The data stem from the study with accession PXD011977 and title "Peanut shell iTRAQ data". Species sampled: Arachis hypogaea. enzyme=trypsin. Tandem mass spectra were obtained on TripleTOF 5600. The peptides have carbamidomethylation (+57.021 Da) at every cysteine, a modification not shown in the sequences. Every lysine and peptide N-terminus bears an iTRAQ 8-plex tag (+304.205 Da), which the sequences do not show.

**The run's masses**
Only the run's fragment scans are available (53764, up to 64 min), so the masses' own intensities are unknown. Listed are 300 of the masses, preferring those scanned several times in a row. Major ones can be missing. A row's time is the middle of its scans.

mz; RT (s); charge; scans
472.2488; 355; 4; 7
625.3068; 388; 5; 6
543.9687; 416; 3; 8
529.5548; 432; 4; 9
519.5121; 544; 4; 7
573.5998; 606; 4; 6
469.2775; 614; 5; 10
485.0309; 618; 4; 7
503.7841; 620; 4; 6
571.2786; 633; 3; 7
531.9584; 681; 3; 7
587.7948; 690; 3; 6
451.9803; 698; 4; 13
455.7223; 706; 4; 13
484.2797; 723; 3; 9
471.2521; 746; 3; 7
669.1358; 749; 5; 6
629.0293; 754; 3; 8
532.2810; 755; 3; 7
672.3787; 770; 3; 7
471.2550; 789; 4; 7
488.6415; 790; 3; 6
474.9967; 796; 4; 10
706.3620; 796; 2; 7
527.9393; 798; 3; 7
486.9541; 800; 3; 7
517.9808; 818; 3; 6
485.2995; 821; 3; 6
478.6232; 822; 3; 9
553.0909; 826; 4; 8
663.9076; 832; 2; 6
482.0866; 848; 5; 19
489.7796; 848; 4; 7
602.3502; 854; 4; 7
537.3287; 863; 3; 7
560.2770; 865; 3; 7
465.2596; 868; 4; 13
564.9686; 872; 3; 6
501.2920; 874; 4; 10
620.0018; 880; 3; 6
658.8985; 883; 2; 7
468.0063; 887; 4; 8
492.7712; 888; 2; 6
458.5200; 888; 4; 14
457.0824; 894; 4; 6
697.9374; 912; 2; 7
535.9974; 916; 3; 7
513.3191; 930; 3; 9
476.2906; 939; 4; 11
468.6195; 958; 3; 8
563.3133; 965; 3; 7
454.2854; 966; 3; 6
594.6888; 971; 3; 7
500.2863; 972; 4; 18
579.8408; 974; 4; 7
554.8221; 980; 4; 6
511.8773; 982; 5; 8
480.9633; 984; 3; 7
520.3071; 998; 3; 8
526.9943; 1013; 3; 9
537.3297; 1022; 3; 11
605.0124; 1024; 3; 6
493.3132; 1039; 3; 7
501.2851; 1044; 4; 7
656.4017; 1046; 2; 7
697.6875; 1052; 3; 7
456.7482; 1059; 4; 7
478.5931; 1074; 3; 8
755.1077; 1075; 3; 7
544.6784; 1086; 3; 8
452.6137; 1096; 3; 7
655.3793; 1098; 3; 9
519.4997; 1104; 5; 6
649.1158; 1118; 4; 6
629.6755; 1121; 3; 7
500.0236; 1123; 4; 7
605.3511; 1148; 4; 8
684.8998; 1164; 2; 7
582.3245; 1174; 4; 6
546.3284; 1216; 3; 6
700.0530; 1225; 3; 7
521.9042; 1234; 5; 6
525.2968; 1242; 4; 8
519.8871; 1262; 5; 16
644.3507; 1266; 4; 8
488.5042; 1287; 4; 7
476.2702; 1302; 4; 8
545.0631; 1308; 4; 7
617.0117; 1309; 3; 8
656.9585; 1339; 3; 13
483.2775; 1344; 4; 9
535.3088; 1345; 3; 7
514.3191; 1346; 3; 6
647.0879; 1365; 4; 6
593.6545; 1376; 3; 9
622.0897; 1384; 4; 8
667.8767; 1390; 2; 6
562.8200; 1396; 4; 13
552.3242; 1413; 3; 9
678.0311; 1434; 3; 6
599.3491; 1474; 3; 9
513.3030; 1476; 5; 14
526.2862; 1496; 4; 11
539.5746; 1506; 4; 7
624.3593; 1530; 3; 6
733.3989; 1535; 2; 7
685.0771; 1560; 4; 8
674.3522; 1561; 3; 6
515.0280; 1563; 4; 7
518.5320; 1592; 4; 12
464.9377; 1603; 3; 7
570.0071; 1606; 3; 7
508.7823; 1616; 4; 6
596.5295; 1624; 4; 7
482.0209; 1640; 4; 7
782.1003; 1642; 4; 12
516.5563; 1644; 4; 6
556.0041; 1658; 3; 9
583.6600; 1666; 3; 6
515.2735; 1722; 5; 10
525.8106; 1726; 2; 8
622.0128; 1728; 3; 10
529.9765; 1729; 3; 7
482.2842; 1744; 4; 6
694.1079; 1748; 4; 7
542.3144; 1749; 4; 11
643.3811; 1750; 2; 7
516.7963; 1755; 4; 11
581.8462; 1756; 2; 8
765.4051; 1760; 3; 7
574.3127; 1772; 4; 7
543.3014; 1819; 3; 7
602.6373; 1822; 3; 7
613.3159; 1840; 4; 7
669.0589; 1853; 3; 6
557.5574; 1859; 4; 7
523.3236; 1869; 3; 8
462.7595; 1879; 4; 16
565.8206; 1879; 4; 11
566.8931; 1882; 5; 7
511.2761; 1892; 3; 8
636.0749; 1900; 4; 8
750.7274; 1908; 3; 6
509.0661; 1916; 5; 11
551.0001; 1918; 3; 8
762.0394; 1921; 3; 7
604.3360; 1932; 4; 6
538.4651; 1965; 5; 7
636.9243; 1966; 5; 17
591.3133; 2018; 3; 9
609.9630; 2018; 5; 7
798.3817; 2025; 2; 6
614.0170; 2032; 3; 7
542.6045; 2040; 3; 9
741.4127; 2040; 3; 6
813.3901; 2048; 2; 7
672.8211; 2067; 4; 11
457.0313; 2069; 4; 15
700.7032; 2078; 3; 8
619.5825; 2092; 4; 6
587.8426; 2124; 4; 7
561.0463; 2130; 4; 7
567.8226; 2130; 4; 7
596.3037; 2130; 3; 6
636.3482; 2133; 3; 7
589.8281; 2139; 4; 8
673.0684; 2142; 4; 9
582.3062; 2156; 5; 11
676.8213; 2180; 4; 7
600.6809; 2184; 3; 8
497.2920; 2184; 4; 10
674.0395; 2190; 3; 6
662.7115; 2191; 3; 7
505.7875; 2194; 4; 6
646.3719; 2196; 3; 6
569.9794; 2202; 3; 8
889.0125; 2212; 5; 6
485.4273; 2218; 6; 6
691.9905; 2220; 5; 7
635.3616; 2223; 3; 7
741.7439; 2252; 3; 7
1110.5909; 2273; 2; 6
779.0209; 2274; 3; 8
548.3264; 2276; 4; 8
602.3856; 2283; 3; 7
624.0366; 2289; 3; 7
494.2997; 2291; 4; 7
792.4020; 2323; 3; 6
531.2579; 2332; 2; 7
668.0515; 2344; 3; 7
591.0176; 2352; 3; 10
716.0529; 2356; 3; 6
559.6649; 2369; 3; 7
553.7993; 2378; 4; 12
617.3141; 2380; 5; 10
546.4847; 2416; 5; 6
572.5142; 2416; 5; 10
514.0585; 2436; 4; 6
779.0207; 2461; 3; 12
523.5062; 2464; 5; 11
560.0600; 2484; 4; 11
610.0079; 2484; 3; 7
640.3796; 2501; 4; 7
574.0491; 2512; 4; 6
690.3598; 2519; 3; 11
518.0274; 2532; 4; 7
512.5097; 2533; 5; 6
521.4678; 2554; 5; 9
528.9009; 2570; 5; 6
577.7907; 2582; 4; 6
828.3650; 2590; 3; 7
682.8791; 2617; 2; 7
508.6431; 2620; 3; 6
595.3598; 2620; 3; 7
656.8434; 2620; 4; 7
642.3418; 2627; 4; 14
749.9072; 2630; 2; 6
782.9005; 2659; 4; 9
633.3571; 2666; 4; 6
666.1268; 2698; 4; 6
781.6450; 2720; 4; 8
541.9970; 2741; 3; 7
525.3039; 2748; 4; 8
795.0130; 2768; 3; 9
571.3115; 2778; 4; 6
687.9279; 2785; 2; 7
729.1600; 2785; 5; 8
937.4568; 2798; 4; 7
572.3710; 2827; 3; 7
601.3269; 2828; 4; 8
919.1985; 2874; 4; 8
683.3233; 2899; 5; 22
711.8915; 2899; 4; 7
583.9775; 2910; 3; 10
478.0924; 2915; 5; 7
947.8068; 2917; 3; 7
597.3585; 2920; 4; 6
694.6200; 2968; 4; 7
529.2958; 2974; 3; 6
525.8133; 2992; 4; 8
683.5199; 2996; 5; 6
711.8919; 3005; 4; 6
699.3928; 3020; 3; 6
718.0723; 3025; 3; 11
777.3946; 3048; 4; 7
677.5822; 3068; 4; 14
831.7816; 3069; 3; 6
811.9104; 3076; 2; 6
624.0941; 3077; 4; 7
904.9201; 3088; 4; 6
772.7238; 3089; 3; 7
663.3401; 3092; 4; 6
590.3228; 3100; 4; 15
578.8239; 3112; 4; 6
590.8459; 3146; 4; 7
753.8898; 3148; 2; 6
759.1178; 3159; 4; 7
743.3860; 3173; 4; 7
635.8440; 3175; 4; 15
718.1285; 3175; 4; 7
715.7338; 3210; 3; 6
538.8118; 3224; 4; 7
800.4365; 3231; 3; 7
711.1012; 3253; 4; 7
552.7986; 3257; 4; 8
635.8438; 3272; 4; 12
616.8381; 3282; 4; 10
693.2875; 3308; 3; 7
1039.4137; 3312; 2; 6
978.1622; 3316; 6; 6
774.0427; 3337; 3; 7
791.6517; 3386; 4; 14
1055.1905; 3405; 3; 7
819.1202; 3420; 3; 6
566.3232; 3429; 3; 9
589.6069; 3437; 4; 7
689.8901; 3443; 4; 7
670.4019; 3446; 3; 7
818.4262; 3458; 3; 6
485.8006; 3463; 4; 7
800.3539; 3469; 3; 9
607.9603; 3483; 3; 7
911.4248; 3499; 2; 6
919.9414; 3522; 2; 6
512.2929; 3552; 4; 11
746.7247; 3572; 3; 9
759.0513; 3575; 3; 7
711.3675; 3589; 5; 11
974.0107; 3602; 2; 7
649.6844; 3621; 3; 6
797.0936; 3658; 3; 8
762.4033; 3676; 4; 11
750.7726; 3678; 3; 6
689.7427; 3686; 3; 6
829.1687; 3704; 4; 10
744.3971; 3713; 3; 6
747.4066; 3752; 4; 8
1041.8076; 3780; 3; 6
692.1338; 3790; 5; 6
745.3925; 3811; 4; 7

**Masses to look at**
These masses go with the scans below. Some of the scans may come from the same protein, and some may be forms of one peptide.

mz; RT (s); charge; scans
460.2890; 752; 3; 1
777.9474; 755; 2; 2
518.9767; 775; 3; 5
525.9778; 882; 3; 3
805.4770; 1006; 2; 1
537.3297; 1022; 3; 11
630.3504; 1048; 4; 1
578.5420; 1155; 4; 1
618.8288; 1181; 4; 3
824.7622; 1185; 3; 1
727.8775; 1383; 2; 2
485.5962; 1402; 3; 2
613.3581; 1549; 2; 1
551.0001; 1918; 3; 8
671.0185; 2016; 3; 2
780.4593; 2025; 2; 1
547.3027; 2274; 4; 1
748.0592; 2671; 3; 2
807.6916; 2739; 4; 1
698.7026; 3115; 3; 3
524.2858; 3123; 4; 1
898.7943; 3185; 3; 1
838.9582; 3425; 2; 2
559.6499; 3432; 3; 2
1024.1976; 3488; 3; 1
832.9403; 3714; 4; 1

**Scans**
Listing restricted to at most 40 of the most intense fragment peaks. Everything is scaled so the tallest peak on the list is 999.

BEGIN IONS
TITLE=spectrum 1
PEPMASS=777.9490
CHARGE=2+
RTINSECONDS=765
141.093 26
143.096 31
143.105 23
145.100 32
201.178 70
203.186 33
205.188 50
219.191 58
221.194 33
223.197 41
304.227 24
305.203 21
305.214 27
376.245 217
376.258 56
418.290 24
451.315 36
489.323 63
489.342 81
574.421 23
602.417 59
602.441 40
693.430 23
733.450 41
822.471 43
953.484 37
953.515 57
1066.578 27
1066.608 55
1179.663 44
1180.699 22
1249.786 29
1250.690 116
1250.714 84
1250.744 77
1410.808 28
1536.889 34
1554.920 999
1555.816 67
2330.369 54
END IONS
Top hit: AILMENQK
Match probability: 99%
Peak labels: 451.315 y1, 693.430 y3, 822.471 y4, 953.515 y5, 1066.578 y6, 1179.663 y7, 376.245 b1, 489.342 b2, 602.417 b3, 733.450 b4, 574.421 a3

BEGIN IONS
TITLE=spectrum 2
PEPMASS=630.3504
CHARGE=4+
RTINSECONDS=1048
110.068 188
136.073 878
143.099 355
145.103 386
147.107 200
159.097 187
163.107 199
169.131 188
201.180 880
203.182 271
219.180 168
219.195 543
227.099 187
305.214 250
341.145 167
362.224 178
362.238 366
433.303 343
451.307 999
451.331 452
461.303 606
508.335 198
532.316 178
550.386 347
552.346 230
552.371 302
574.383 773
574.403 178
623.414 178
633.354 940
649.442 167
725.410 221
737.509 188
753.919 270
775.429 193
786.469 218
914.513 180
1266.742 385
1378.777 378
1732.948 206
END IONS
Top hit: KYYSDLAGPEYATK
Match probability: 99%
Peak labels: 552.371 y2, 623.414 y3, 786.469 y4, 737.509 b1, 532.316 b3^2+, 633.354 b5^2+, 1378.777 b6, 725.410 b7^2+, 753.919 b8^2+, 1732.948 b10, 136.073 imm(Y), 305.214 intact tag

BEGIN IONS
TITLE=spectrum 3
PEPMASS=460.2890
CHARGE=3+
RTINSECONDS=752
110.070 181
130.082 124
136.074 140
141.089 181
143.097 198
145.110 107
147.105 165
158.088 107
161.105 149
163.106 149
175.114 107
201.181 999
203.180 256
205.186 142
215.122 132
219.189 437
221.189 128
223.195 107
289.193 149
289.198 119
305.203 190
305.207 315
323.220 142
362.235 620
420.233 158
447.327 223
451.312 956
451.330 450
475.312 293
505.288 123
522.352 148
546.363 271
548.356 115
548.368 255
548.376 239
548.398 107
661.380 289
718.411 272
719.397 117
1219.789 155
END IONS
Top hit: GLADGLPK
Match probability: 99%
Peak labels: 451.312 y1, 548.368 y2, 362.235 b1, 475.312 b2, 546.363 b3, 661.380 b4, 718.411 b5, 447.327 a2

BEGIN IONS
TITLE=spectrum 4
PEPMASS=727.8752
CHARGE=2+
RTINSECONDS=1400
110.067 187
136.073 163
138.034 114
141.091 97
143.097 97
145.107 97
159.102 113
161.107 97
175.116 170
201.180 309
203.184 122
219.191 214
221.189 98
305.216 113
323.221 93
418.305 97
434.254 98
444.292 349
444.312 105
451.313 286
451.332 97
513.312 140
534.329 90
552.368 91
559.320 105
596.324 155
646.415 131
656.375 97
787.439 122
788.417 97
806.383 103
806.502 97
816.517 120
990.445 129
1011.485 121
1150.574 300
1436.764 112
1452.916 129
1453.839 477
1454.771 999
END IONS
Top hit: TFDMPDGVIR
Match probability: 90%
Peak labels: 175.116 y1, 444.292 y4, 559.320 y5, 656.375 y6, 1011.485 b6, 1454.771 p

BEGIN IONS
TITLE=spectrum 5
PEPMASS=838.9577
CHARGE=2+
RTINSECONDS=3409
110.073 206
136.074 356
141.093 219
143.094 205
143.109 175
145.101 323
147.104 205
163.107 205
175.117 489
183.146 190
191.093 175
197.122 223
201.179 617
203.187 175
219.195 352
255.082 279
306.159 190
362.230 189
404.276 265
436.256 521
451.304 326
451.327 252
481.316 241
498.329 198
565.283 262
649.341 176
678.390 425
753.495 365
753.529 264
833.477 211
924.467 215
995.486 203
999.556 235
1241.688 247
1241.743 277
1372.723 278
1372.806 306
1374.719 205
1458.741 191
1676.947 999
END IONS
Top hit: MELMDAALPLLR
Match probability: 90%
Peak labels: 175.117 y1, 753.495 y7, 999.556 y9, 1241.688 y11, 436.256 b1, 678.390 b3, 995.486 b6, 481.316 y4-NH3

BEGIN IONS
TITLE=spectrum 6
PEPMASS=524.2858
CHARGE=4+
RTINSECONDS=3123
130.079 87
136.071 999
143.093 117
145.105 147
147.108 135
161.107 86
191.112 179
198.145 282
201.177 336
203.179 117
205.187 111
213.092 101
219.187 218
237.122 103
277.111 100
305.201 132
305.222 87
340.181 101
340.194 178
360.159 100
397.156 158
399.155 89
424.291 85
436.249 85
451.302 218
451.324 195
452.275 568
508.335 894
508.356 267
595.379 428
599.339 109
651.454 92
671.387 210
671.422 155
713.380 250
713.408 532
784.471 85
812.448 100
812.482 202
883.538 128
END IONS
Top hit: FFNVAFETYYGK
Match probability: 99%
Peak labels: 508.335 y2, 671.387 y3, 452.275 b1, 599.339 b2, 713.380 b3, 812.448 b4, 136.071 imm(Y)

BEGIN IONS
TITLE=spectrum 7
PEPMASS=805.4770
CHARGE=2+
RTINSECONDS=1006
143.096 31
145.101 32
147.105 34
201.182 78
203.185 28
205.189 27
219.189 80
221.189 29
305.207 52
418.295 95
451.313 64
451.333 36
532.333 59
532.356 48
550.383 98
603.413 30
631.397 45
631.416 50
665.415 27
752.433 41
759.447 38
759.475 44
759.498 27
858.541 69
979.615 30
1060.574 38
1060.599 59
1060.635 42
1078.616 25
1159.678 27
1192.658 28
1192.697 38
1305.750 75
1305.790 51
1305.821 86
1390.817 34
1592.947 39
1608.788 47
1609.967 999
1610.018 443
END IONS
Top hit: LNVQVSDVK
Match probability: 99%
Peak labels: 451.313 y1, 550.383 y2, 665.415 y3, 752.433 y4, 1192.697 y8, 418.295 b1, 532.333 b2, 631.416 b3, 759.475 b4, 858.541 b5, 1060.599 b7, 1159.678 b8, 1060.635 y7-H2O, 603.413 a3

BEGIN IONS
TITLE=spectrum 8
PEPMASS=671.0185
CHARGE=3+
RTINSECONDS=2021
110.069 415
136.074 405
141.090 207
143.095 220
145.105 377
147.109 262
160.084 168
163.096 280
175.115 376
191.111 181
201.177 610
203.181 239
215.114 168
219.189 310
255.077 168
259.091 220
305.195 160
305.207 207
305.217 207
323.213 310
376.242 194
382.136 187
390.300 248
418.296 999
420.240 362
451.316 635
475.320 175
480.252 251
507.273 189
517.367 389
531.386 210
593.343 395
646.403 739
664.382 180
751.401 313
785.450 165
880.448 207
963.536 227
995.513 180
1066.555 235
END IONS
Top hit: IVEPTTADESALSAFR
Match probability: 99%
Peak labels: 480.252 y4, 593.343 y5, 664.382 y6, 751.401 y7, 880.448 y8, 418.296 b1, 517.367 b2, 646.403 b3, 390.300 a1

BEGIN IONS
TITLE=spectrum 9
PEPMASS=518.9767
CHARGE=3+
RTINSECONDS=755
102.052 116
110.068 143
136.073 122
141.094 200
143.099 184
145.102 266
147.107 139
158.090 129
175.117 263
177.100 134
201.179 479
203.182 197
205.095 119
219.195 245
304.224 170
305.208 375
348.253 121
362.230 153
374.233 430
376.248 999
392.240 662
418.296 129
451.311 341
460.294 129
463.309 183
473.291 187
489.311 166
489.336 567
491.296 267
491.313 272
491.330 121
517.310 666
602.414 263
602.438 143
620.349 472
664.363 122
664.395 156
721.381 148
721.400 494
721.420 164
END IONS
The same neutral mass as scan 1, in a different charge state and at about the same time. The peaks in common include scan 1's b1, b2, b3 and y1.
Top hit: AILMENQK
Match probability: 85%
Lower-ranked matches: anything else [15%]
Peak labels: 451.311 y1, 376.248 b1, 489.336 b2, 602.414 b3, 348.253 a1

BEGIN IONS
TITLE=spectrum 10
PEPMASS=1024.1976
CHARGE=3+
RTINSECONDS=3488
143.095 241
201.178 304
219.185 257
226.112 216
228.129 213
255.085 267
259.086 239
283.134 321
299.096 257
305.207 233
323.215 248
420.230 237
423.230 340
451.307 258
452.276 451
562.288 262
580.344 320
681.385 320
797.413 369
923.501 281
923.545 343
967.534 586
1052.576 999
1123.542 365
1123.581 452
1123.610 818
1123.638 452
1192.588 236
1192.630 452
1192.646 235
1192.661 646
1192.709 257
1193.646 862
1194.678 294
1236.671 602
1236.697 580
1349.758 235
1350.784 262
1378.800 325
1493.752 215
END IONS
Top hit: FQTLEEAIILN(deam)N(deam)SVPQGLSSSIFTR
Match probability: 65%
Lower-ranked matches: FQTLEEAIILNN(deam)SVPQGLSSSIFTR at M+1 [30%]
Peak labels (best match): 423.230 y3, 797.413 y7, 967.534 y9, 1192.630 y11, 1493.752 y14, 452.276 b1, 580.344 b2, 681.385 b3, 923.501 b5, 1052.576 b6, 1123.581 b7, 1236.671 b8, 1349.758 b9

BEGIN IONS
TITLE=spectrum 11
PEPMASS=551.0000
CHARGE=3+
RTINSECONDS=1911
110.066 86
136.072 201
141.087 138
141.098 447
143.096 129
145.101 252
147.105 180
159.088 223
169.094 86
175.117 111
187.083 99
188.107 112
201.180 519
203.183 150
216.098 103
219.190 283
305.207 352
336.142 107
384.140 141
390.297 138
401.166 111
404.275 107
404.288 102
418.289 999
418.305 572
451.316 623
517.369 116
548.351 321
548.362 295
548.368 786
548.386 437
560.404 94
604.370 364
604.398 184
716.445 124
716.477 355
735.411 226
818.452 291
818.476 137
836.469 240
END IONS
Top hit: IWMTVPAPK
Match probability: 99%
Peak labels: 451.316 y1, 548.368 y2, 716.445 y4, 418.289 b1, 604.370 b2, 735.411 b3, 836.469 b4, 818.452 b4-H2O, 390.297 a1, 159.088 imm(W)

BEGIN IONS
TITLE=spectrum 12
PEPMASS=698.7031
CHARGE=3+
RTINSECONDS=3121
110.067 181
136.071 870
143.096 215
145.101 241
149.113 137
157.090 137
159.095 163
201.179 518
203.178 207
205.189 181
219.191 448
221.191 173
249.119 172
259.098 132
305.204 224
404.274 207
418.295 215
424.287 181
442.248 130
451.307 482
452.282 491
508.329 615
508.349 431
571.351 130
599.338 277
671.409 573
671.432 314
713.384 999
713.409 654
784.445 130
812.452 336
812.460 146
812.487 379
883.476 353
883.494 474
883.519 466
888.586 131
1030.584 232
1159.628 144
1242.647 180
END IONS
Same neutral mass as scan 6, at another charge and at about the same time. The peaks in common include that scan's b1, b2, b3, b4 and y2.
Top hit: FFNVAFETYYGK
Match probability: 99%
Peak labels: 508.349 y2, 671.409 y3, 452.282 b1, 599.338 b2, 713.384 b3, 812.460 b4, 883.494 b5, 1030.584 b6, 1159.628 b7, 1242.647 b8-H2O, 424.287 a1, 571.351 a2

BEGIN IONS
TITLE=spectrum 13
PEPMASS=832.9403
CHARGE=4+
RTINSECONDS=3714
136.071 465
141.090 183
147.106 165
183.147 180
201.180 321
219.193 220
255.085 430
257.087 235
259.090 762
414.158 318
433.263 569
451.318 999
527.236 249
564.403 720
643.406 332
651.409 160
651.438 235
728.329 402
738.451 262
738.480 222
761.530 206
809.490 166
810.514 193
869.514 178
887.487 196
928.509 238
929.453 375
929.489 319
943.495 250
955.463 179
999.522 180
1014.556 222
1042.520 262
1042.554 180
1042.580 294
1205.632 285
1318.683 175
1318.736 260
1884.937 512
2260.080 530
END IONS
Top hit: QPIPEHLMTSTSEELFDFIASSLK
Match probability: 90%
Peak labels: 451.318 y1, 564.403 y2, 651.438 y3, 738.480 y4, 809.490 y5, 433.263 b1, 643.406 b3, 869.514 b5, 1884.937 b14, 999.522 b15^2+, 2260.080 b17

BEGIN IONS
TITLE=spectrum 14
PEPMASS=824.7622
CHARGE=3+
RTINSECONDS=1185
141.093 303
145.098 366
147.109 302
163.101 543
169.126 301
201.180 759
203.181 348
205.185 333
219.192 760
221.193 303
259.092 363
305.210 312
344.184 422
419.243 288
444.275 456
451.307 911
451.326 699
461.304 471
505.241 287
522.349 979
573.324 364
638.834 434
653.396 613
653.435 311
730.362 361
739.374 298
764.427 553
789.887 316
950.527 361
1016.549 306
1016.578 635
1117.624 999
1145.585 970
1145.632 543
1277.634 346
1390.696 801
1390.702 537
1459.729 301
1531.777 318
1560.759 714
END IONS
Top hit: RPVTEEEMNSTLQMAK
Match probability: 99%
Peak labels: 451.326 y1, 522.349 y2, 653.396 y3, 444.275 b5^2+, 1016.578 b6, 1145.632 b7, 573.324 b7^2+, 638.834 b8^2+, 1390.696 b9, 739.374 b10^2+, 789.887 b11^2+, 764.427 y4-NH3, 1459.729 b10-H2O, 730.362 b10-H2O^2+, 1560.759 b11-H2O, 1117.624 a7

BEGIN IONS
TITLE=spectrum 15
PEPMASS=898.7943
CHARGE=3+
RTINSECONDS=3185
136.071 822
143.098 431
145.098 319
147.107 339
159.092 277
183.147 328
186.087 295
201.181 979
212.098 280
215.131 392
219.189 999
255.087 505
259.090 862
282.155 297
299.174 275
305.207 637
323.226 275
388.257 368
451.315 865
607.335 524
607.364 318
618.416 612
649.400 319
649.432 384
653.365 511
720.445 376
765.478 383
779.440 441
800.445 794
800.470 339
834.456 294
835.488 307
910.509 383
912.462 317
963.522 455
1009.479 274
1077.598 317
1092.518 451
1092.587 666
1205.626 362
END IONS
Top hit: TSNLNEELGQVEYIFSDK
Match probability: 90%
Peak labels: 451.315 y1, 653.365 y3, 800.445 y4, 607.335 b3, 834.456 b5, 963.522 b6, 1205.626 b8

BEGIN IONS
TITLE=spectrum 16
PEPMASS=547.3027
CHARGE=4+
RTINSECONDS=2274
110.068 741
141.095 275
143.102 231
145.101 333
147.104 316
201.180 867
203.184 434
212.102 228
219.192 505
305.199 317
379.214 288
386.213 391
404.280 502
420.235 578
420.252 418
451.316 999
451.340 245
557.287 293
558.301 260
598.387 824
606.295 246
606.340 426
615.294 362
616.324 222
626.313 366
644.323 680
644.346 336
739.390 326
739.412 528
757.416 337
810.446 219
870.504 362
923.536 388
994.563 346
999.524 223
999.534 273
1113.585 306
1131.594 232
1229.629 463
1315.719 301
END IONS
Top hit: DHSLIENDFLVFK at M+1
Match probability: 90%
Lower-ranked matches: DHSLIEN(deam)DFLVFK [5%]
Peak labels (best match): 451.316 y1, 598.387 y2, 1315.719 y8, 420.235 b1, 644.323 b3, 757.416 b4, 379.214 b4^2+, 870.504 b5, 999.534 b6, 1113.585 b7, 557.287 b7^2+, 626.313 b3-H2O, 739.412 b4-H2O, 606.295 b8-NH3^2+, 616.324 a3

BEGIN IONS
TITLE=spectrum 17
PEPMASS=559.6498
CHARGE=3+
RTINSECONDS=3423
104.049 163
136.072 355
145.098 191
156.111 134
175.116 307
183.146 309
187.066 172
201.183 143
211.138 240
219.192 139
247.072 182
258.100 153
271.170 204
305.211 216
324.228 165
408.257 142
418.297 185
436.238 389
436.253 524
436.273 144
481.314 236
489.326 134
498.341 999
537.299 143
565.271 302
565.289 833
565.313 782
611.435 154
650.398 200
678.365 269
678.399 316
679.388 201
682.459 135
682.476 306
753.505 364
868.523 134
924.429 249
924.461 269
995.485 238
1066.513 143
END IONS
The same neutral mass as scan 5, in a different charge state and at about the same time. Recurring here: that scan's b1, b6, y1 and y7.
Top hit: MELMDAALPLLR
Match probability: 99%
Peak labels: 175.116 y1, 498.341 y4, 611.435 y5, 682.459 y6, 753.505 y7, 868.523 y8, 436.253 b1, 565.289 b2, 924.461 b5, 995.485 b6, 1066.513 b7, 481.314 y4-NH3, 408.257 a1, 537.299 a2, 324.228 LPL internal, 305.211 intact tag

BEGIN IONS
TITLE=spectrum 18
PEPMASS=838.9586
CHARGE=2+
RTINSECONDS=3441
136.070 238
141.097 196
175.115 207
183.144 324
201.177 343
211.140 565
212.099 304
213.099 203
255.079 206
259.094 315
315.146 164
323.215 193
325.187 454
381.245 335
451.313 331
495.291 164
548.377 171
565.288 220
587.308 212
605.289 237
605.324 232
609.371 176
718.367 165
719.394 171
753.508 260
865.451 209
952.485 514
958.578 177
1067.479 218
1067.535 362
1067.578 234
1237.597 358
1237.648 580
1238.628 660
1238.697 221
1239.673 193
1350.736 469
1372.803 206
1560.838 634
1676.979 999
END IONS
Top hit: MELMDAALPLLR
Match probability: 60%
Lower-ranked matches: anything else [40%]
Peak labels: 753.508 y7, 565.288 b2

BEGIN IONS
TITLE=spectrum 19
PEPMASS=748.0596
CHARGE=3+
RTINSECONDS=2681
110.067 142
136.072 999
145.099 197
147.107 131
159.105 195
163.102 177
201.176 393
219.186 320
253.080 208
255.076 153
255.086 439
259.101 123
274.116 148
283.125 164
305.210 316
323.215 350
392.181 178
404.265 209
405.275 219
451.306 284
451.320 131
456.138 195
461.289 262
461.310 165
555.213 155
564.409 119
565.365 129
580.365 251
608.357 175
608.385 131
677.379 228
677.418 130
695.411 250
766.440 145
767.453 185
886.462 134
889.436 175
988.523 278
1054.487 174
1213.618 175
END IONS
Top hit: RNNNSTALMQENNK
Match probability: 35%
Lower-ranked matches: anything else [65%]
Peak labels: 451.320 y1, 565.365 y2, 461.310 b1

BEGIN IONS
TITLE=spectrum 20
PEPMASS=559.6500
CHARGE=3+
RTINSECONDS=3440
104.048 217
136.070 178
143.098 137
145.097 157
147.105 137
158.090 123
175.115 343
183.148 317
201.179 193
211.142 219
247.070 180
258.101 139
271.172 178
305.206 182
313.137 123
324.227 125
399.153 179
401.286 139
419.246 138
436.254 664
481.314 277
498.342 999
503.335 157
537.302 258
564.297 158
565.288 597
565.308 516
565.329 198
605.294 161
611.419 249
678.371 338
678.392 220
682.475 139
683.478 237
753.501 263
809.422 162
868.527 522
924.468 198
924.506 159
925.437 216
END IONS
The same precursor as scan 17 and at about the same time. Recurring here: scan 17's b1, b2, y4, y7 and y8.
Top hit: MELMDAALPLLR
Match probability: 99%
Peak labels: 401.286 y3, 498.342 y4, 611.419 y5, 753.501 y7, 868.527 y8, 436.254 b1, 565.288 b2, 678.371 b3, 809.422 b4, 158.090 y1-NH3, 271.172 y2-NH3, 481.314 y4-NH3, 537.302 a2, 324.227 LPL internal

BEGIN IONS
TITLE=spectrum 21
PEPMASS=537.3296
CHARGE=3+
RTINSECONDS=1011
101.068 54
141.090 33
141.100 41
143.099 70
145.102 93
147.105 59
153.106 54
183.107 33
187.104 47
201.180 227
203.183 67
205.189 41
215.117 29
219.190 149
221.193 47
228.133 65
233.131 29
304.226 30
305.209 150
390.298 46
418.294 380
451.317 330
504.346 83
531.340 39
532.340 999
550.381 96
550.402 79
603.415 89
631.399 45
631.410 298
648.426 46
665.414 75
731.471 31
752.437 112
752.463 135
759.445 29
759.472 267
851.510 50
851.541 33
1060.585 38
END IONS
Same neutral mass as scan 7, at another charge and at about the same time. Shared peaks include that scan's b2, b3, b4, b7, y1, y2, y3 and y4.
Top hit: LNVQVSDVK
Match probability: 99%
Peak labels: 451.317 y1, 550.381 y2, 665.414 y3, 752.437 y4, 851.510 y5, 418.294 b1, 532.340 b2, 631.410 b3, 759.472 b4, 1060.585 b7, 390.298 a1, 504.346 a2, 603.415 a3, 731.471 a4, 228.133 VQ internal, 305.209 intact tag

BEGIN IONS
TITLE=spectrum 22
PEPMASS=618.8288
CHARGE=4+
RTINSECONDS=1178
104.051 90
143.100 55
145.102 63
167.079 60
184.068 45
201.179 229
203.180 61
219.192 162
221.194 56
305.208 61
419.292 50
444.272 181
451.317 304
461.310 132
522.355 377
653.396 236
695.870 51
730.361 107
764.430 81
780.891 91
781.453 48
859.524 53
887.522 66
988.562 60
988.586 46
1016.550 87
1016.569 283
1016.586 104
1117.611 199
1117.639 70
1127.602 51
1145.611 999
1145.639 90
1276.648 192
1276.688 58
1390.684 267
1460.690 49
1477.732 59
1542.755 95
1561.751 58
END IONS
Same neutral mass as scan 14, at another charge and at about the same time. The peaks in common include that scan's b5^2+, b6, b7, b9, y1, y2 and y3.
Top hit: RPVTEEEMNSTLQMAK
Match probability: 99%
Peak labels: 451.317 y1, 522.355 y2, 653.396 y3, 781.453 y4, 461.310 b1, 887.522 b5, 444.272 b5^2+, 1016.569 b6, 1145.611 b7, 1276.648 b8, 1390.684 b9, 1477.732 b10, 764.430 y4-NH3, 1127.602 b7-H2O, 1460.690 b10-NH3, 730.361 b10-H2O^2+, 1561.751 b11-NH3, 780.891 b11-H2O^2+, 859.524 a5, 1117.611 a7, 104.051 imm(M)

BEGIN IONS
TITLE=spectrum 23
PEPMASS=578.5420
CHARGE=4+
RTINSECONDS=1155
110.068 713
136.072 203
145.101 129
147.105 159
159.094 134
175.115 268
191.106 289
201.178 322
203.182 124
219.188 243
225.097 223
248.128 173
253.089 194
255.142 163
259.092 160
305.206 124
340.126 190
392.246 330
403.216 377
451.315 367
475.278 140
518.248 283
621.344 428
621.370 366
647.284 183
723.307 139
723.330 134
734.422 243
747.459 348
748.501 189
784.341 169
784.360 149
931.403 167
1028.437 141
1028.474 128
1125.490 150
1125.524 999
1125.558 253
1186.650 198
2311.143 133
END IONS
Top hit: STQLLSHDPPFHEDMPR
Match probability: 99%
Peak labels: 403.216 y3, 518.248 y4, 647.284 y5, 784.341 y6, 931.403 y7, 1028.474 y8, 1125.524 y9, 392.246 b1, 621.344 b3, 734.422 b4, 1186.650 b8, 255.142 y2-NH3, 475.278 b2-H2O, 2311.143 p, 340.126 SHD internal

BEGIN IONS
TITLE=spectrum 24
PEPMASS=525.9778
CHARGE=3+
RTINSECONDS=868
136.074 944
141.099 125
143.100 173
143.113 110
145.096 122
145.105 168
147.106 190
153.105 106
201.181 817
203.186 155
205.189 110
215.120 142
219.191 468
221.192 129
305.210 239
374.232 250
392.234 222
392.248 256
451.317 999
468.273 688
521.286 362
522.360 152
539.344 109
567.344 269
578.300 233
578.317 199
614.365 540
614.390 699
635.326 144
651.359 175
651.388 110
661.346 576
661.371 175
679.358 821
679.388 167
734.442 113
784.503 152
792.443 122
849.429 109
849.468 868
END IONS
Top hit: SEGTLGLYK
Match probability: 99%
Peak labels: 451.317 y1, 614.390 y2, 392.248 b1, 521.286 b2, 578.317 b3, 679.358 b4, 792.443 b5, 849.468 b6, 661.346 b4-H2O, 136.074 imm(Y)

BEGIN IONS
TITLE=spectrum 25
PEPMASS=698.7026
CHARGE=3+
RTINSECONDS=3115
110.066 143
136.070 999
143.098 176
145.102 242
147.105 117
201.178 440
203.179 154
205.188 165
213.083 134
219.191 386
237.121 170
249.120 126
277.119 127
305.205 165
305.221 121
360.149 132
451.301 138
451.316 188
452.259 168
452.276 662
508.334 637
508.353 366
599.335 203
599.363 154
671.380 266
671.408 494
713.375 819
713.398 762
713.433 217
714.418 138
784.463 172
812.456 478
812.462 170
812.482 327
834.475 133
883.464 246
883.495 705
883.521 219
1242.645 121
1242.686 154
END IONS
Same precursor as scan 12 and at about the same time. Shared peaks include that scan's b1, b3, b4, b5 and y3.
Top hit: FFNVAFETYYGK
Match probability: 99%
Peak labels: 451.316 y1, 508.334 y2, 671.408 y3, 834.475 y4, 452.276 b1, 713.398 b3, 812.462 b4, 883.495 b5, 1242.645 b8-H2O, 784.463 a4

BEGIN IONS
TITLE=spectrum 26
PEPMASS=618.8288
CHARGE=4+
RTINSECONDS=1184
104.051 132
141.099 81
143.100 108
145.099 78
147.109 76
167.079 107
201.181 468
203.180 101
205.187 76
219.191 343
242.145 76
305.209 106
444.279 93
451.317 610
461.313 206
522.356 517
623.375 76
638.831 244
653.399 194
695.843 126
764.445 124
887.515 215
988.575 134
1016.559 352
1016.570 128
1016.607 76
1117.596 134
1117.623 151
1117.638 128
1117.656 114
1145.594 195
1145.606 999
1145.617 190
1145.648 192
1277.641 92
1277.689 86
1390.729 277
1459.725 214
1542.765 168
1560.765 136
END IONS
The same precursor as scan 22 and at about the same time. Shared peaks include that scan's b1, b5, b6, b7, y1, y2 and y3.
Top hit: RPVTEEEMNSTLQMAK
Match probability: 99%
Peak labels: 451.317 y1, 522.356 y2, 653.399 y3, 461.313 b1, 887.515 b5, 1016.570 b6, 1145.606 b7, 638.831 b8^2+, 695.843 b9^2+, 1459.725 b10-H2O, 1560.765 b11-H2O, 988.575 a6, 104.051 imm(M)

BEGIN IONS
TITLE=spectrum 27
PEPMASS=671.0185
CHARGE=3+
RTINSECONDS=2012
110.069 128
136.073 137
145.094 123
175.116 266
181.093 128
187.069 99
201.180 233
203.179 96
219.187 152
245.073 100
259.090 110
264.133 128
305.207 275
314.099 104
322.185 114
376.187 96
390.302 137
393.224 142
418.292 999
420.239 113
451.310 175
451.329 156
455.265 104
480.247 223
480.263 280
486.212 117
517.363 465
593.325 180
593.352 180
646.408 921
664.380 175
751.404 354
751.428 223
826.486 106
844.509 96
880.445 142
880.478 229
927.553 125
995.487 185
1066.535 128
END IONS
Same precursor as scan 8 and at about the same time. Recurring here: that scan's b1, b2, b3, y4, y5, y6, y7 and y8.
Top hit: IVEPTTADESALSAFR
Match probability: 99%
Peak labels: 175.116 y1, 322.185 y2, 393.224 y3, 480.263 y4, 593.352 y5, 664.380 y6, 751.404 y7, 880.445 y8, 995.487 y9, 1066.535 y10, 418.292 b1, 517.363 b2, 646.408 b3, 844.509 b5, 826.486 b5-H2O, 927.553 b6-H2O, 390.302 a1

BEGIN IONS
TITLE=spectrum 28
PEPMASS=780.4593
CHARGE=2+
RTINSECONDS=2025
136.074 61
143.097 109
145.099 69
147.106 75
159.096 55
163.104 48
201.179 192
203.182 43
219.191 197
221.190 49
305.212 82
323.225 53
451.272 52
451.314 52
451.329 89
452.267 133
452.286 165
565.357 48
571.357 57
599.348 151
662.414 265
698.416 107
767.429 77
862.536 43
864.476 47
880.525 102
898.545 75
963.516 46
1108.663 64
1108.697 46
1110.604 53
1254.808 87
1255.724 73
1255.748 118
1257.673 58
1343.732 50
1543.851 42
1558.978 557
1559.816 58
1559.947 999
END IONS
Top hit: FFVSLPNK
Match probability: 99%
Peak labels: 451.314 y1, 565.357 y2, 662.414 y3, 862.536 y5, 1108.663 y7, 452.286 b1, 599.348 b2, 698.416 b3, 898.545 b5, 767.429 b4-H2O, 880.525 b5-H2O, 571.357 a2, 1559.947 p, 305.212 intact tag

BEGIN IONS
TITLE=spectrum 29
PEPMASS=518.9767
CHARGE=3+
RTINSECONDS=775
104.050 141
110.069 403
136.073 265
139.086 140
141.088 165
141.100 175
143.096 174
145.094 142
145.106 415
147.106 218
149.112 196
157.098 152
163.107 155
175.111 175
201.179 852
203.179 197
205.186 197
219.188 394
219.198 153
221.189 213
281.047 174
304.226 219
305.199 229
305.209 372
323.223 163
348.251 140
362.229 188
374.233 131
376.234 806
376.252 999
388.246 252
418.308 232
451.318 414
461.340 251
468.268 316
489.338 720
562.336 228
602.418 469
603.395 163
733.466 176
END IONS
Same precursor as scan 9 and at about the same time. The peaks in common include that scan's b1, b2, b3 and y1.
Top hit: AILMENQK
Match probability: 99%
Peak labels: 451.318 y1, 376.252 b1, 489.338 b2, 602.418 b3, 733.466 b4, 348.251 a1, 461.340 a2

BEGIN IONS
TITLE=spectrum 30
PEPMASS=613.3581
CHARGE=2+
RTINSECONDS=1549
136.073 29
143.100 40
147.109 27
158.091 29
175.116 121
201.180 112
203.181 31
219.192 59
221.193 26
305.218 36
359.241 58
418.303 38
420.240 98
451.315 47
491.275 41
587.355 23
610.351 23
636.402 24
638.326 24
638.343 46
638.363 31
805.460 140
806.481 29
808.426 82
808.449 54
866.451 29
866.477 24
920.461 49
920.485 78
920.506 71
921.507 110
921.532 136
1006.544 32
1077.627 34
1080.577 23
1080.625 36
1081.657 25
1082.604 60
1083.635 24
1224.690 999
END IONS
Top hit: IGSTIFGAR
Match probability: 30%
Lower-ranked matches: anything else [70%]
Peak labels: 175.116 y1, 808.426 y8, 418.303 b1, 158.091 y1-NH3
Probable co-eluting peptide: DAFVEALR [z=2] - 359.241 y3, 491.275 b2, 587.355 y5, 638.343 b3, 805.460 y7, 866.451 b5

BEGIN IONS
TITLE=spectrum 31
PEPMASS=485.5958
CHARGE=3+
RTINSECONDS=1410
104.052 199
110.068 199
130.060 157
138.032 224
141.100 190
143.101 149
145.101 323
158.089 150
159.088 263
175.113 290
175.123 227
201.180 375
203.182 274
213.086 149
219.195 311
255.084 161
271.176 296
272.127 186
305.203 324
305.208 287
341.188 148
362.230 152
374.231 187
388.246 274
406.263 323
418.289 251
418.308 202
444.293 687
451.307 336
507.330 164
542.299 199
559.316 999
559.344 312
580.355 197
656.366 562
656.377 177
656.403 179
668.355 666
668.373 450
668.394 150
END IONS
The same neutral mass as scan 4, in a different charge state and at about the same time. The peaks in common include that scan's y4, y5 and y6.
Top hit: TFDMPDGVIR
Match probability: 99%
Peak labels: 444.293 y4, 559.316 y5, 656.377 y6, 406.263 b1, 668.355 b3, 271.176 y2-NH3, 542.299 y5-NH3, 104.052 imm(M)

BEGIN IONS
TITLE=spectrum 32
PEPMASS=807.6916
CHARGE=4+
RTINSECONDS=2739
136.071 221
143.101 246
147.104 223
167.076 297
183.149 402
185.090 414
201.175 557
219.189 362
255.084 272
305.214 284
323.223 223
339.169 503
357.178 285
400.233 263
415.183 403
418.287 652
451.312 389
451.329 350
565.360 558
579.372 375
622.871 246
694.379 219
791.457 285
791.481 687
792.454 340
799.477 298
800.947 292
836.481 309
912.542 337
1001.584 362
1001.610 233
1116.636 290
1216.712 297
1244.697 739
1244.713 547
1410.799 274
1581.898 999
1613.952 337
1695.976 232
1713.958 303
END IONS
Top hit: LFPHLFGQPSATLVPSETPLPDQK
Match probability: 90%
Peak labels: 451.312 y1, 579.372 y2, 791.457 y4, 1001.584 y6, 418.287 b1, 565.360 b2, 799.477 b4, 400.233 b4^2+, 912.542 b5, 1116.636 b7, 1244.713 b8, 800.947 b12^2+, 1713.958 b13, 1410.799 b10-H2O, 1695.976 b13-H2O, 1216.712 a8, 357.178 PSAT internal, 415.183 PSET internal, 305.214 intact tag

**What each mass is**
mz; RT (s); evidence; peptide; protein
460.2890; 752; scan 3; GLADGLPK; Uncharacterized protein (A0A444YS80)
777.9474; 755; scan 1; AILMENQK; Subtilisin-like protease (A0A444ZQI7)
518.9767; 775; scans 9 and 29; AILMENQK; Subtilisin-like protease (A0A444ZQI7)
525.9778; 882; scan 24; SEGTLGLYK; Uncharacterized protein (A0A444YS80)
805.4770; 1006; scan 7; LNVQVSDVK; malate dehydrogenase (A0A444XPX7)
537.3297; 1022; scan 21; LNVQVSDVK; malate dehydrogenase (A0A444XPX7)
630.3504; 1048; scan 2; KYYSDLAGPEYATK; Uncharacterized protein (A0A444YS80)
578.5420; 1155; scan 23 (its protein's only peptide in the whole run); STQLLSHDPPFHEDMPR; PRISE-like Rossmann-fold domain-containing protein (A0A445AWK5) (rests on one peptide)
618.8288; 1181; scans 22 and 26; RPVTEEEMNSTLQMAK; TF-B3 domain-containing protein (A0A444YWJ8)
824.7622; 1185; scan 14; RPVTEEEMNSTLQMAK; TF-B3 domain-containing protein (A0A444YWJ8)
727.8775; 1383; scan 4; TFDMPDGVIR; BAG domain-containing protein (A0A445A6Q1)
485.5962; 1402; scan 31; TFDMPDGVIR; BAG domain-containing protein (A0A445A6Q1)
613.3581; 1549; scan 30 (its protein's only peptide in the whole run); IGSTIFGAR (only a guess); Pyridoxal phosphate homeostasis protein (A0A445DJX5), if the peptide is right (rests on one peptide)
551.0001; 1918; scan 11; IWMTVPAPK; Aldehyde dehydrogenase family 7 member A1 (A0A445A1D6)
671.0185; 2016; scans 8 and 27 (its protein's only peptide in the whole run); IVEPTTADESALSAFR; Chalcone-flavonone isomerase family protein (A0A444Y2X5) (rests on one peptide)
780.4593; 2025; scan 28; FFVSLPNK; TF-B3 domain-containing protein (A0A444YWJ8)
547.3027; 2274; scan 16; DHSLIENDFLVFK at M+1; TF-B3 domain-containing protein (A0A444YWJ8)
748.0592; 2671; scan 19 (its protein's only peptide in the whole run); RNNNSTALMQENNK (only a guess); BHLH domain-containing protein (A0A444Z3M8), if the peptide is right (rests on one peptide)
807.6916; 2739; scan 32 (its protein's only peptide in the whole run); LFPHLFGQPSATLVPSETPLPDQK; PFP-BETA (rests on one peptide)
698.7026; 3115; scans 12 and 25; FFNVAFETYYGK; Subtilisin-like protease (A0A444ZQI7)
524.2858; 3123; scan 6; FFNVAFETYYGK; Subtilisin-like protease (A0A444ZQI7)
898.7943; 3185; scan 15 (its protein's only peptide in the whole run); TSNLNEELGQVEYIFSDK; Phospholipid-transporting ATPase (A0A445DP89) (rests on one peptide)
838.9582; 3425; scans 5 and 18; MELMDAALPLLR; a variant or close relative of malate dehydrogenase (A0A444XPX7)
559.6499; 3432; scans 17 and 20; MELMDAALPLLR; a variant or close relative of malate dehydrogenase (A0A444XPX7)
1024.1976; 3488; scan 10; FQTLEEAIILN(deam)N(deam)SVPQGLSSSIFTR (uncertain); Aldehyde dehydrogenase family 7 member A1 (A0A445A1D6)
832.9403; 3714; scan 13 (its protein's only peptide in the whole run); QPIPEHLMTSTSEELFDFIASSLK; Phosphotransferase (A0A444Z877) (rests on one peptide)

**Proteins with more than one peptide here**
- Scans 1, 6, 9, 12, 25 and 29: 2 peptides of Subtilisin-like protease (Ahy_B04g073487, A0A444ZQI7). These scans cover residues 200-211 and 449-456 of its 792 residues.
- Scans 2, 3 and 24: 3 peptides of Uncharacterized protein (Ahy_B06g084556, A0A444YS80). These scans cover residues 153-166, 206-213 and 217-225 of its 372 residues.
- Scans 5, 7, 17, 20 and 21: 2 peptides of malate dehydrogenase (Ahy_B09g097821, A0A444XPX7) or of its close relatives. Scan 18 may belong here too.
- Scans 10 and 11: 2 peptides of Aldehyde dehydrogenase family 7 member A1 (Ahy_B03g065343, A0A445A1D6). These scans cover residues 71-79 and 415-439 of its 516 residues.
- Scans 14, 16, 22, 26 and 28: 3 peptides of TF-B3 domain-containing protein (Ahy_B06g086045, A0A444YWJ8). These scans cover residues 90-102, 291-306 and 327-334 of its 468 residues.